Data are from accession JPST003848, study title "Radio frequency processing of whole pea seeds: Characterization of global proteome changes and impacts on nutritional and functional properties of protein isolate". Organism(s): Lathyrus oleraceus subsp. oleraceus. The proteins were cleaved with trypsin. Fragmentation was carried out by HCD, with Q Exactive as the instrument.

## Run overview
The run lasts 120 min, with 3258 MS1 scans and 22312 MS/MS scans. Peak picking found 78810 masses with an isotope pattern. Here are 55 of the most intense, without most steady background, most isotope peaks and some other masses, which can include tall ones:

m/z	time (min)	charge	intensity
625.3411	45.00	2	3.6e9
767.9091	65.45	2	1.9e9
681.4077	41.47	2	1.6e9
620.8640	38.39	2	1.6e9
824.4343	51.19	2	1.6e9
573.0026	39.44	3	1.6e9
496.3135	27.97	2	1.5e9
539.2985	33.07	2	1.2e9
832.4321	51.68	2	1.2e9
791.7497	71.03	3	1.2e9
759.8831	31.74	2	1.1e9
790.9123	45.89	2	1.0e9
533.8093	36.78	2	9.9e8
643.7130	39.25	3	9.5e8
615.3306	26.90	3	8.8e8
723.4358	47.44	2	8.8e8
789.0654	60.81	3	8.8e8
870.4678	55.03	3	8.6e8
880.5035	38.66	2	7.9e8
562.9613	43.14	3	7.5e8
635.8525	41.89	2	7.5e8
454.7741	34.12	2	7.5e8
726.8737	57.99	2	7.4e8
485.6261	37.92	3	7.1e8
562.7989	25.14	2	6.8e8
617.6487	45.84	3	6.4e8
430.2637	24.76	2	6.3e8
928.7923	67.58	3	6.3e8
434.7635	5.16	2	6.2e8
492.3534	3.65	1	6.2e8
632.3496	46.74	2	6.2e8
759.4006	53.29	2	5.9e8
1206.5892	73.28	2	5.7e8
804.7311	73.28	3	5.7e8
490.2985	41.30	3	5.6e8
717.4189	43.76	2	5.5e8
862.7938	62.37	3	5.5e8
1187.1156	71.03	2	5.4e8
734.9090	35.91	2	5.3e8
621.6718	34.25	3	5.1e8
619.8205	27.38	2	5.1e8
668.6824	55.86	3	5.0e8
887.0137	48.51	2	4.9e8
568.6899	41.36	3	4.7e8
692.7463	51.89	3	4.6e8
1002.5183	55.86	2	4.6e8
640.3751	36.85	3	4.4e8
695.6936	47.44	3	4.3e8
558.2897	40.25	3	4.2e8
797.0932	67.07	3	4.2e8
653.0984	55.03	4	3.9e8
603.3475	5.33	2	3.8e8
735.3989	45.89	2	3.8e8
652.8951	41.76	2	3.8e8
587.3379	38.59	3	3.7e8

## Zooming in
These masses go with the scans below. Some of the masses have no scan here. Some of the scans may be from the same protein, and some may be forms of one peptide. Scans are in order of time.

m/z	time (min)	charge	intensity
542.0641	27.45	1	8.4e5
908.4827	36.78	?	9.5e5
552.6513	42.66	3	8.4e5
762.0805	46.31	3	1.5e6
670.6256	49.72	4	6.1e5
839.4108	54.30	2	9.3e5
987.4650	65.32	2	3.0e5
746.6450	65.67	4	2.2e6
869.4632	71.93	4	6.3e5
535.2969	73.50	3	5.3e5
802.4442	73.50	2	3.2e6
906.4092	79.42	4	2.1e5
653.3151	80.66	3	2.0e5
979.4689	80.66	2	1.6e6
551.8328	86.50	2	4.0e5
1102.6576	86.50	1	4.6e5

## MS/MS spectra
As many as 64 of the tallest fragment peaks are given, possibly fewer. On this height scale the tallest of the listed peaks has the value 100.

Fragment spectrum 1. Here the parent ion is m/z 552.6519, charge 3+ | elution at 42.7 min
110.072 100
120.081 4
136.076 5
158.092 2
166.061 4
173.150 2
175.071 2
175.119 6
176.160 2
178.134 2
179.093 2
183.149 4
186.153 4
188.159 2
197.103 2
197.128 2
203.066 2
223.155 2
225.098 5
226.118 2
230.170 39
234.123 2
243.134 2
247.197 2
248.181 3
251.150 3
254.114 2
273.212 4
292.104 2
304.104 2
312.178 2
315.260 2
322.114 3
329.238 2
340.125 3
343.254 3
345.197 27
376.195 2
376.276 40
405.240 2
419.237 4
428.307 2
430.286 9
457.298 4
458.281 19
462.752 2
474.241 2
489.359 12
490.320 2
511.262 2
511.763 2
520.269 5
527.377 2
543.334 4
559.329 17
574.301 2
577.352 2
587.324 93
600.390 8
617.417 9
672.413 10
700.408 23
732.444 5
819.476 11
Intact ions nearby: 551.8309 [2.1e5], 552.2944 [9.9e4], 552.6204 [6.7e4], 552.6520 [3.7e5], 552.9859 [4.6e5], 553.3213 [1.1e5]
Peaks accounted for: 110.072 is Imm-H | 587.324 is b_3 | 376.276 is y_1 | 230.170 is cleaved tag | 345.197 is b_1 | 700.408 is b_4 | 458.281 is b_2 | 559.329 is a_3 | 489.359 is y_2 | 819.476 is y_5 | 672.413 is a_4 | 617.417 is y_3 | 430.286 is a_2 | 600.390 is y_3-NH3 | 225.098 is HS internal | 732.444 is y_4 | 520.269 is b_7^2 | 419.237 is b_5^2 | 340.125 is HSD internal | 251.150 is IH internal | 322.114 is HSD-H2O internal | 203.066 is SD internal | 223.155 is IH-CO internal | 462.752 is b_6^2 | 197.103 is HS-CO internal | 175.071 is SD-CO internal | 511.262 is b_7-H2O^2 | 243.134 is IE internal
Leading candidate: [+229.1629]-DIEIHSDQIK[+229.1629]
Certainty: 0.99
Also possible: none
From: ATP-dependent Clp protease proteolytic subunit (KIW84_074036, A0A9D4VRN1)

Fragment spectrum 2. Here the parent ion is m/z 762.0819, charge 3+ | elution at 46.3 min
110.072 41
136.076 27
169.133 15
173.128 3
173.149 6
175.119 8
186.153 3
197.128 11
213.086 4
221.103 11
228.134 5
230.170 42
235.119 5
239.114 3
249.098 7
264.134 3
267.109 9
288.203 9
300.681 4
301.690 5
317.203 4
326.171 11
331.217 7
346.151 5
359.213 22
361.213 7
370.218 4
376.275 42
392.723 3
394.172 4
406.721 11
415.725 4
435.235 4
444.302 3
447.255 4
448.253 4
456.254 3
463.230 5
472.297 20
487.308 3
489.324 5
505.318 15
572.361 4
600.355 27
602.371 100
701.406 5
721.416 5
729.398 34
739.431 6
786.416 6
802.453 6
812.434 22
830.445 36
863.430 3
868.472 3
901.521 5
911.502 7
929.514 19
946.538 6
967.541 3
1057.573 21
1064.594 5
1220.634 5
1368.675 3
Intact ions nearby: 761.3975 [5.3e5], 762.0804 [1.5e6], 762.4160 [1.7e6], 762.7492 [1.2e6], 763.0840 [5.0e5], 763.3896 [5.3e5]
Peaks accounted for: 602.371 is y_3 | 230.170 is cleaved tag | 376.275 is y_1 | 110.072 is Imm-H | 830.445 is b_5 | 729.398 is b_4 | 136.076 is Imm-Y | 600.355 is b_3 | 359.213 is b_1 | 812.434 is b_5-H2O | 1057.573 is b_7 | 472.297 is b_2 | 929.514 is b_6 | 169.133 is PV-CO internal | 505.318 is y_2 | 197.128 is PV internal | 326.171 is PVE internal | 267.109 is EH internal | 911.502 is b_6-H2O | 361.213 is y_4-H2O^2 | 331.217 is a_1 | 249.098 is EH-H2O internal | 802.453 is a_5 | 739.431 is y_4 | 701.406 is a_4 | 463.230 is PVEH internal | 1064.594 is y_7 | 301.690 is y_3^2 | 901.521 is a_6 | 721.416 is y_4-H2O | 228.134 is VQ internal | 235.119 is HP internal | 1220.634 is b_8 | 370.218 is y_4^2 | 572.361 is a_3 | 967.541 is y_6 | 487.308 is y_2-H2O | 239.114 is EH-CO internal | 868.472 is y_5 | 444.302 is a_2
Leading candidate: [+229.1629]-ELQETVQYPVEHPEK[+229.1629]
Certainty: 0.99
Also possible: none
From: AAA ATPase cdc48 (KIW84_031612, A0A9D4XVS1)

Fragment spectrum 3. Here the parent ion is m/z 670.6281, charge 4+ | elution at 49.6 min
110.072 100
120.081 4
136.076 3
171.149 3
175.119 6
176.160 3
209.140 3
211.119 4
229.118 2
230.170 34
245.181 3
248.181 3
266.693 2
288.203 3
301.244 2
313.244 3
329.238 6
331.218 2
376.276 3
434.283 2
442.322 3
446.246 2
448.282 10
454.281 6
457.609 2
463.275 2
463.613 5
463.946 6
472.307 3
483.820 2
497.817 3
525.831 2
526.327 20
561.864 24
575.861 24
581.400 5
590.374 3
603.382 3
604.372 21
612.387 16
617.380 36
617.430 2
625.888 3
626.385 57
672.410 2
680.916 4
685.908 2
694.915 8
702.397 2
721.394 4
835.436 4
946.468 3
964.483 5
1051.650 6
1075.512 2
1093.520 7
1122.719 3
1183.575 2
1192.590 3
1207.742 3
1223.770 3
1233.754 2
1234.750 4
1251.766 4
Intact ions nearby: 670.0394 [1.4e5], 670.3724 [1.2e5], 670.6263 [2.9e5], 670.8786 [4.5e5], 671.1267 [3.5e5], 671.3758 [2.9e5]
Peaks accounted for: 110.072 is Imm-H | 626.385 is b_10^2 | 617.380 is b_10-H2O^2 | 230.170 is cleaved tag | 575.861 is b_9^2 | 526.327 is b_8^2 | 448.282 is b_6^2 | 694.915 is b_11^2 | 1093.520 is y_7 | 463.946 is b_11^3+i | 329.238 is b_1 | 1051.650 is b_8 | 964.483 is y_6 | 463.613 is b_11^3 | 581.400 is b_3-NH3 | 1251.766 is b_10 | 835.436 is y_5 | 721.394 is y_4 | 1234.750 is b_10-H2O+i | 1192.590 is y_8 | 497.817 is b_7^2 | 442.322 is b_2 | 946.468 is y_6-H2O | 1223.770 is a_10 | 472.307 is NK[+229.1629] internal | 1233.754 is b_10-H2O | 229.118 is EV internal | 685.908 is b_11-H2O^2 | 702.397 is ENK[+229.1629]T internal | 301.244 is a_1 | 1075.512 is y_7-H2O
Leading candidate: [+229.1629]-VLRPAEVGVTHVVEENK[+229.1629]TDE
Certainty: 0.90
Also possible: none
From: GrpE protein homolog (KIW84_054875, A0A9D5AJ24)

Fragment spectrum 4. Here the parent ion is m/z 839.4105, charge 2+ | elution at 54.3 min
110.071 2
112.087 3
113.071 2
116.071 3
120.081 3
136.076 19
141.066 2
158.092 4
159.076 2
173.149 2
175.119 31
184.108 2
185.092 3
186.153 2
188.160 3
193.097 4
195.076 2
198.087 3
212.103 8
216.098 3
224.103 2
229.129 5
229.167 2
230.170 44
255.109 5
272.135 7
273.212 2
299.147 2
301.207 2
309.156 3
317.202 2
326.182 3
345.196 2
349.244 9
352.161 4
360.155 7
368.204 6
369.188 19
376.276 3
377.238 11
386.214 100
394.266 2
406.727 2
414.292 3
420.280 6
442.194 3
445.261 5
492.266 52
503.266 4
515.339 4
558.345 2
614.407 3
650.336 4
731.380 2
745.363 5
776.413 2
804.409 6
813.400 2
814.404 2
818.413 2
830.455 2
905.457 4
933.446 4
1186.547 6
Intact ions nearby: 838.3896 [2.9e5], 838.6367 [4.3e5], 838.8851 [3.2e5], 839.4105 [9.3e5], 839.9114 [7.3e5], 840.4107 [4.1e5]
Peaks accounted for: 386.214 is y_3 | 492.266 is b_2 | 230.170 is cleaved tag | 175.119 is y_1 | 369.188 is y_3-NH3 | 377.238 is b_1 | 349.244 is a_1 | 212.103 is PN internal | 272.135 is y_2-NH3 | 360.155 is PFD internal | 1186.547 is y_10 | 804.409 is b_5 | 368.204 is y_3-H2O | 745.363 is y_6 | 158.092 is y_1-NH3 | 933.446 is b_6 | 905.457 is a_6 | 198.087 is TN-H2O internal | 120.081 is Imm-F | 442.194 is PTNE internal | 216.098 is TN internal | 112.087 is Imm-R-NH3 | 776.413 is a_5 | 184.108 is PN-CO internal
Leading candidate: [+229.1629]-FDPTNEPFDPNR
Certainty: 0.99
Also possible: none
From: GrpE protein homolog (KIW84_054875, A0A9D5AJ24)

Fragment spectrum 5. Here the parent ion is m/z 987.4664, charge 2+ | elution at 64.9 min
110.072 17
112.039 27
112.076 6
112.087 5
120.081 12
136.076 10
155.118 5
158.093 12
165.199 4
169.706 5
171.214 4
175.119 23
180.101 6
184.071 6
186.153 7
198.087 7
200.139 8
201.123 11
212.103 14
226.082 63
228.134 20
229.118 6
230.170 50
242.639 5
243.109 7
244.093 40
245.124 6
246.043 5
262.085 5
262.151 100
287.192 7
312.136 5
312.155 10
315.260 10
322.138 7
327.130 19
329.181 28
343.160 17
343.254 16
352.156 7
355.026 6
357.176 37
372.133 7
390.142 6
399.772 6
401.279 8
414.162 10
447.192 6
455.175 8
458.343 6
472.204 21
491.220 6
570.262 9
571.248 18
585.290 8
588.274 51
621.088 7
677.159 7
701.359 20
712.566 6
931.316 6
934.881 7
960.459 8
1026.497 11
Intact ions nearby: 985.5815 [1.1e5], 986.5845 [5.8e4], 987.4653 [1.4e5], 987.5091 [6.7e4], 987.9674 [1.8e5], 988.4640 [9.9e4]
Peaks accounted for: 262.151 is y_2 | 226.082 is b_2-H2O | 588.274 is y_5 | 244.093 is b_2 | 357.176 is b_3 | 329.181 is a_3 | 175.119 is y_1 | 472.204 is b_4 | 228.134 is NI internal | 701.359 is y_6 | 327.130 is PND internal | 571.248 is y_5-NH3 | 343.160 is NID internal | 212.103 is PN internal | 158.093 is y_1-NH3 | 201.123 is ID-CO internal | 1026.497 is y_9-CH4SO | 414.162 is PNDS internal | 570.262 is y_5-H2O | 200.139 is NI-CO internal | 455.175 is b_4-NH3 | 585.290 is b_5 | 243.109 is NQ internal | 491.220 is y_4 | 447.192 is EGIM[+15.9949] internal | 390.142 is M[+15.9949]NQ internal | 245.124 is y_2-NH3 | 229.118 is ID internal | 262.085 is M[+15.9949]N internal | 112.087 is Imm-R-NH3
Leading candidate: [+42.0106]-SNIDIEGIM[+15.9949]NQLPNDSR
Certainty: 0.99
Also possible: none
From: Pyruvate kinase (KIW84_011328, A0A9D4YNY4)

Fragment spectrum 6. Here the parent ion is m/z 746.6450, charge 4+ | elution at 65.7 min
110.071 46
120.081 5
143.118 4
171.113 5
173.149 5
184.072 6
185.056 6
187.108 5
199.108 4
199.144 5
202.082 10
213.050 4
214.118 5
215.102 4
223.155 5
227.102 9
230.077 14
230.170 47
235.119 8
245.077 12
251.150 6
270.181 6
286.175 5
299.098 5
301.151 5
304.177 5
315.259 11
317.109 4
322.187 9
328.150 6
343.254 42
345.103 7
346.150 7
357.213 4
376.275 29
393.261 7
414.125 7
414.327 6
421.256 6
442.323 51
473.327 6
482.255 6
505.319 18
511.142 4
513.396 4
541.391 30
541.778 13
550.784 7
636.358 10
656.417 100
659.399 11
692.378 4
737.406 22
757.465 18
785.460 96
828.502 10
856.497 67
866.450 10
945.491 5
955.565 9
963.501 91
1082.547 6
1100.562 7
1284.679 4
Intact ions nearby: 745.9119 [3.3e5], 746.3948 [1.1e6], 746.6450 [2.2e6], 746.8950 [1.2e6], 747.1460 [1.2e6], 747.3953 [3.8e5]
Peaks accounted for: 656.417 is b_4 | 785.460 is b_5 | 963.501 is y_6 | 856.497 is b_6 | 442.323 is b_2 | 230.170 is cleaved tag | 110.071 is Imm-H | 343.254 is b_1 | 541.391 is b_3 | 376.275 is y_1 | 737.406 is y_4 | 505.319 is y_2 | 757.465 is a_5 | 230.077 is ND internal | 541.778 is y_7-H2O^2 | 245.077 is DE internal | 315.259 is a_1 | 828.502 is a_6 | 866.450 is y_5 | 636.358 is y_3 | 202.082 is NS internal | 955.565 is b_7 | 227.102 is PE internal | 322.187 is ALH internal | 235.119 is HP internal | 345.103 is NDD internal | 550.784 is y_7^2 | 1100.562 is y_7 | 1082.547 is y_7-H2O | 251.150 is LH internal | 184.072 is NS-H2O internal | 414.327 is a_2 | 421.256 is VALH internal | 328.150 is PET internal | 482.255 is y_6^2 | 270.181 is VVA internal | 223.155 is LH-CO internal | 299.098 is DNS-H2O internal | 301.151 is NSV internal | 187.108 is SV internal | 171.113 is AV internal | 945.491 is y_6-H2O | 199.144 is VV internal | 286.175 is SVV internal | 214.118 is VN internal | 143.118 is AV-CO internal | 1284.679 is y_9 | 357.213 is SVVA internal | 215.102 is VD internal | 317.109 is DNS internal | 199.108 is PE-CO internal | 513.396 is a_3 | 692.378 is y_10^2
Leading candidate: [+229.1629]-LVVDEAVNDDNSVVALHPETMEK[+229.1629] at M+1
Certainty: 0.95
Also possible: none
From: AAA ATPase cdc48 (KIW84_031612, A0A9D4XVS1)

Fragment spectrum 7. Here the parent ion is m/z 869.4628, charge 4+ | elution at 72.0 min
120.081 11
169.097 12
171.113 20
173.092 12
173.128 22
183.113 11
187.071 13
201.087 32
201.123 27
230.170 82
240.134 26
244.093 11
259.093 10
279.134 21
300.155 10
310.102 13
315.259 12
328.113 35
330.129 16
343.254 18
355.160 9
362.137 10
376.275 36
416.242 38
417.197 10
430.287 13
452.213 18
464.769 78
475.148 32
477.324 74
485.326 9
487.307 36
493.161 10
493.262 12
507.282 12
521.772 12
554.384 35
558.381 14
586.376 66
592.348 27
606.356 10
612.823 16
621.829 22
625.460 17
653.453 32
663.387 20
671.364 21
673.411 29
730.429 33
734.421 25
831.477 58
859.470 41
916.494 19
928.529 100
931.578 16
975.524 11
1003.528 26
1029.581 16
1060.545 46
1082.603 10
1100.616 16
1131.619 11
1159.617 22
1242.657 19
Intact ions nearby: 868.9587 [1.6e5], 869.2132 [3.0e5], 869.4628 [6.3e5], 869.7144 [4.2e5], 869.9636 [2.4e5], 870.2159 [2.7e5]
Peaks accounted for: 928.529 is y_7 | 230.170 is cleaved tag | 464.769 is y_7^2 | 477.324 is y_2 | 586.376 is b_4 | 831.477 is y_6 | 1060.545 is b_10 | 859.470 is b_7 | 416.242 is y_6^2 | 487.307 is b_3 | 376.275 is y_1 | 730.429 is b_6 | 201.087 is AE internal | 673.411 is b_5 | 592.348 is y_3 | 201.123 is VT internal | 1003.528 is b_9 | 240.134 is PAA internal | 734.421 is y_5 | 173.128 is VT-CO internal | 1159.617 is b_11 | 171.113 is VA internal | 663.387 is y_4 | 916.494 is b_8 | 1242.657 is b_12-H2O | 452.213 is PPAAD internal | 343.254 is b_1 | 330.129 is AEE internal | 1029.581 is y_8 | 1100.616 is y_9 | 558.381 is a_4 | 187.071 is GE internal | 430.287 is b_2 | 315.259 is a_1 | 169.097 is PA internal | 173.092 is AT internal | 1131.619 is a_11 | 244.093 is GEG internal | 183.113 is VT-H2O internal | 975.524 is a_9 | 417.197 is TVES internal | 259.093 is EE internal | 1082.603 is y_9-H2O | 300.155 is VAE internal | 355.160 is PAAD internal
Leading candidate: [+229.1629]-LSGVSGEGSGVTVESSLVAEEAVATPPAADTK[+229.1629] at M+1
Certainty: 0.99
Also possible: none
From: a variant or close relative of Translation elongation factor EF1B beta/delta subunit guanine nucleotide exchange domain-containing protein (KIW84_040318, A0A9D4X5T2)

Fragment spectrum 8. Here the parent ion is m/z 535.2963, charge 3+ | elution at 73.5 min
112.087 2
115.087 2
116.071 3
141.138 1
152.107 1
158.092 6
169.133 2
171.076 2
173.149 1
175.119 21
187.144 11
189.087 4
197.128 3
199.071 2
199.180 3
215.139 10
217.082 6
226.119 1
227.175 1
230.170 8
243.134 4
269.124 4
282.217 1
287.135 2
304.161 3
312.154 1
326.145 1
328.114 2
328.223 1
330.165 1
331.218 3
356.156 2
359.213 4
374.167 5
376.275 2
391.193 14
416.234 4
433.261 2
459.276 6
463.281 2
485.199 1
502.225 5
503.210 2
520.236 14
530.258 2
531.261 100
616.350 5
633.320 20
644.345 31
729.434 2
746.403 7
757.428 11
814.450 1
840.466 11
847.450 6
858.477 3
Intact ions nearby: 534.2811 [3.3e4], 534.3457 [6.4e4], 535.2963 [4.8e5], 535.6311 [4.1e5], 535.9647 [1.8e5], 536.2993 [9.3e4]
Peaks accounted for: 531.261 is b_3 | 644.345 is b_4 | 175.119 is y_1 | 633.320 is y_5 | 391.193 is y_3 | 520.236 is y_4 | 840.466 is b_6-H2O | 187.144 is LT-CO internal | 757.428 is b_5 | 215.139 is LT internal | 230.170 is cleaved tag | 746.403 is y_6 | 158.092 is y_1-NH3 | 847.450 is y_7 | 217.082 is ES internal | 374.167 is y_3-NH3 | 502.225 is y_4-H2O | 616.350 is a_4 | 359.213 is b_1 | 416.234 is b_2 | 243.134 is LE internal | 189.087 is ES-CO internal | 197.128 is LT-H2O internal | 199.180 is IL-CO internal | 858.477 is b_6 | 331.218 is a_1 | 304.161 is y_2 | 287.135 is y_2-NH3 | 199.071 is ES-H2O internal | 729.434 is a_5 | 503.210 is y_4-NH3 | 112.087 is Imm-R-NH3 | 330.165 is LES internal | 312.154 is LES-H2O internal | 328.223 is ILT internal | 227.175 is IL internal
Leading candidate: [+229.1629]-EGDILTLLESER
Certainty: 0.99
Also possible: none
From: Retroviral polymerase SH3-like domain-containing protein (KIW84_040045, A0A9D4X6H8)

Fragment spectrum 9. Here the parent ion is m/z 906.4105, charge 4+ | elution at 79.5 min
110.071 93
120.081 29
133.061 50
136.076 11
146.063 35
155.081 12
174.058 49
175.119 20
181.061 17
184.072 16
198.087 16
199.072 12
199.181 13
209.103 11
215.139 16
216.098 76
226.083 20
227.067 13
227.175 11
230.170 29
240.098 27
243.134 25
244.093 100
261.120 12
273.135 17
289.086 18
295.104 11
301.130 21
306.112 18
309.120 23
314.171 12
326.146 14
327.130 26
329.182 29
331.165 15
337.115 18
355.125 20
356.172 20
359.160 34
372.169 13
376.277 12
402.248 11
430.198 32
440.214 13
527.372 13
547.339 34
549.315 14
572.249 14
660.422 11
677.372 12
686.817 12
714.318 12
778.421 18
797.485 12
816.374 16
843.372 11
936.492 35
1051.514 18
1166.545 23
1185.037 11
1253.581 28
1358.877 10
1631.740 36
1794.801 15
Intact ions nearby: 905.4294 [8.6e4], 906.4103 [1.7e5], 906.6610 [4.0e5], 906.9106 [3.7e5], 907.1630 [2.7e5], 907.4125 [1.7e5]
Peaks accounted for: 110.071 is Imm-H | 174.058 is b_1 | 1631.740 is y_15 | 936.492 is y_8 | 146.063 is a_1 | 120.081 is Imm-F | 329.182 is SQL internal | 1253.581 is y_11 | 1166.545 is y_10 | 175.119 is y_1 | 356.172 is FAH internal | 289.086 is b_2 | 1051.514 is y_9 | 778.421 is y_6 | 816.374 is y_15^2 | 1794.801 is y_16 | 549.315 is y_4 | 372.169 is AHY internal | 686.817 is y_12-H2O^2 | 314.171 is LEA internal | 677.372 is y_5 | 402.248 is y_3 | 136.076 is Imm-Y
Leading candidate: [+42.0106]-MDQQSQLLEAATDFAHYPGSHSDDSATQFLNR
Certainty: 0.90
Also possible: none
From: ARM repeat superfamily protein (KIW84_075582, A0A9D4VX26)

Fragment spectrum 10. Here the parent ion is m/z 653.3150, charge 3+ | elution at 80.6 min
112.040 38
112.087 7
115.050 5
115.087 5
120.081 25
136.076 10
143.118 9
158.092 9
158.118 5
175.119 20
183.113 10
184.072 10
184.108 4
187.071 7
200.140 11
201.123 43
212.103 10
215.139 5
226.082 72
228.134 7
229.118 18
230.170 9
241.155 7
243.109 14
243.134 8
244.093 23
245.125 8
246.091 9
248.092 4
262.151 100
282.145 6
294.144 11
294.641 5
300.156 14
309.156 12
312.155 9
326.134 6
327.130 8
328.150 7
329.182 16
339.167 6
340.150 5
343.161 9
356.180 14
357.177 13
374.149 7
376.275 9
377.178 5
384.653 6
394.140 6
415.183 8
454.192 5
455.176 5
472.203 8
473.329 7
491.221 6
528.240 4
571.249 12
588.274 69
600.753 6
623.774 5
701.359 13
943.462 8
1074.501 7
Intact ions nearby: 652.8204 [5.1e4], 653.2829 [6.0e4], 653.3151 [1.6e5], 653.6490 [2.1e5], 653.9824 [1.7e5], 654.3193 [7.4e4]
Compared with scan 5, the neutral mass is about 16.00 Da lighter. Shared peaks include scan 5's b_2, b_3, b_4, y_1, y_2, y_4, y_5 and y_6.
Peaks accounted for: 262.151 is y_2 | 226.082 is b_2-H2O | 588.274 is y_5 | 201.123 is ID-CO internal | 244.093 is b_2 | 175.119 is y_1 | 229.118 is ID internal | 329.182 is a_3 | 243.109 is NQ internal | 300.156 is IEG internal | 357.177 is b_3 | 701.359 is y_6 | 571.249 is y_5-NH3 | 200.140 is NI-CO internal | 212.103 is PN internal | 246.091 is MN internal | 158.092 is y_1-NH3 | 343.161 is NID internal | 943.462 is y_8 | 327.130 is PND internal | 415.183 is DIEG internal | 243.134 is IE internal | 245.125 is y_2-NH3 | 472.203 is b_4 | 228.134 is NI internal | 374.149 is MNQ internal | 1074.501 is y_9 | 112.087 is Imm-R-NH3 | 187.071 is EG internal | 491.221 is y_4 | 339.167 is b_3-H2O | 282.145 is IEG-H2O internal | 294.641 is y_5^2 | 455.176 is b_4-NH3 | 340.150 is b_3-NH3 | 454.192 is b_4-H2O | 377.178 is y_3 | 215.139 is IE-CO internal | 184.108 is PN-CO internal
Leading candidate: [+42.0106]-SNIDIEGIMNQLPNDSR
Certainty: 0.99
Also possible: none
From: Pyruvate kinase (KIW84_011328, A0A9D4YNY4)

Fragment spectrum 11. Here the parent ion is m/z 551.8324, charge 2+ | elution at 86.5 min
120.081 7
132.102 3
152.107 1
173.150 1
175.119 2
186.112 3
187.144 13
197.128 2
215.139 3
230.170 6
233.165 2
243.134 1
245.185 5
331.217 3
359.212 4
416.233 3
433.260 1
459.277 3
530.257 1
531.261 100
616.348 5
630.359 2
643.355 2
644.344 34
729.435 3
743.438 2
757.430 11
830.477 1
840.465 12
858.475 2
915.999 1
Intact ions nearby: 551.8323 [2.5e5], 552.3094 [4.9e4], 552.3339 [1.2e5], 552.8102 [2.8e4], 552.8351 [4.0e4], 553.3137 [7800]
Relative to scan 8, the neutral mass is about 501.22 Da lighter. Recurring here: scan 8's b_1, b_2, b_3, b_4, b_5 and b_6. Shifted by that mass: that scan's y_5 to 132.102 (y_1 here), y_6 to 245.185 (y_2 here).
Peaks accounted for: 531.261 is b_3 | 644.344 is b_4 | 187.144 is LT-CO internal | 840.465 is b_6-H2O | 757.430 is b_5 | 230.170 is cleaved tag | 245.185 is y_2 | 616.348 is a_4 | 359.212 is b_1 | 729.435 is a_5 | 416.233 is b_2 | 132.102 is y_1 | 331.217 is a_1 | 215.139 is LT internal | 197.128 is LT-H2O internal | 858.475 is b_6 | 830.477 is a_6
Leading candidate: [+229.1629]-EGDILTLL
Certainty: 0.99
Also possible: none
From: Retroviral polymerase SH3-like domain-containing protein (KIW84_040045, A0A9D4X6H8)

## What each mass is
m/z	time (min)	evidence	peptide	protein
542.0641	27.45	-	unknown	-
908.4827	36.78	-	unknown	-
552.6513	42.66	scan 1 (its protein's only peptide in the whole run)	[+229.1629]-DIEIHSDQIK[+229.1629]	ATP-dependent Clp protease proteolytic subunit (A0A9D4VRN1) (rests on one peptide)
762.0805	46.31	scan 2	[+229.1629]-ELQETVQYPVEHPEK[+229.1629]	AAA ATPase cdc48 (A0A9D4XVS1)
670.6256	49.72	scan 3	[+229.1629]-VLRPAEVGVTHVVEENK[+229.1629]TDE	GrpE protein homolog (A0A9D5AJ24)
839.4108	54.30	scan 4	[+229.1629]-FDPTNEPFDPNR	GrpE protein homolog (A0A9D5AJ24)
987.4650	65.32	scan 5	[+42.0106]-SNIDIEGIM[+15.9949]NQLPNDSR	Pyruvate kinase (A0A9D4YNY4)
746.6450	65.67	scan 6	[+229.1629]-LVVDEAVNDDNSVVALHPETMEK[+229.1629] at M+1	AAA ATPase cdc48 (A0A9D4XVS1)
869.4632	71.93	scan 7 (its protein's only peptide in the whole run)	[+229.1629]-LSGVSGEGSGVTVESSLVAEEAVATPPAADTK[+229.1629] at M+1	a variant or close relative of Translation elongation factor EF1B beta/delta subunit guanine nucleotide exchange domain-containing protein (A0A9D4X5T2) (rests on one peptide)
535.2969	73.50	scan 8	[+229.1629]-EGDILTLLESER	Retroviral polymerase SH3-like domain-containing protein (A0A9D4X6H8)
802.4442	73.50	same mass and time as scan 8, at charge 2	[+229.1629]-EGDILTLLESER	Retroviral polymerase SH3-like domain-containing protein (A0A9D4X6H8)
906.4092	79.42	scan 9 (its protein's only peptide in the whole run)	[+42.0106]-MDQQSQLLEAATDFAHYPGSHSDDSATQFLNR	ARM repeat superfamily protein (A0A9D4VX26) (rests on one peptide)
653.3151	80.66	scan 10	[+42.0106]-SNIDIEGIMNQLPNDSR	Pyruvate kinase (A0A9D4YNY4)
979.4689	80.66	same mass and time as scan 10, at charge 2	[+42.0106]-SNIDIEGIMNQLPNDSR	Pyruvate kinase (A0A9D4YNY4)
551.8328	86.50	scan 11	[+229.1629]-EGDILTLL	Retroviral polymerase SH3-like domain-containing protein (A0A9D4X6H8)
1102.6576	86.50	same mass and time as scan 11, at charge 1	[+229.1629]-EGDILTLL	Retroviral polymerase SH3-like domain-containing protein (A0A9D4X6H8)

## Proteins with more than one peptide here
- Scans 2 and 6: 2 peptides of AAA ATPase cdc48 (KIW84_031612, A0A9D4XVS1). These scans cover residues 31-53 and 492-506 of its 808 residues.
- Scans 3 and 4: 2 peptides of GrpE protein homolog (KIW84_054875, A0A9D5AJ24). These scans cover residues 231-242 and 273-292 of its 292 residues.
- Scans 8 and 11: 2 peptides of Retroviral polymerase SH3-like domain-containing protein (KIW84_040045, A0A9D4X6H8). These scans cover residues 371-382 of its 388 residues.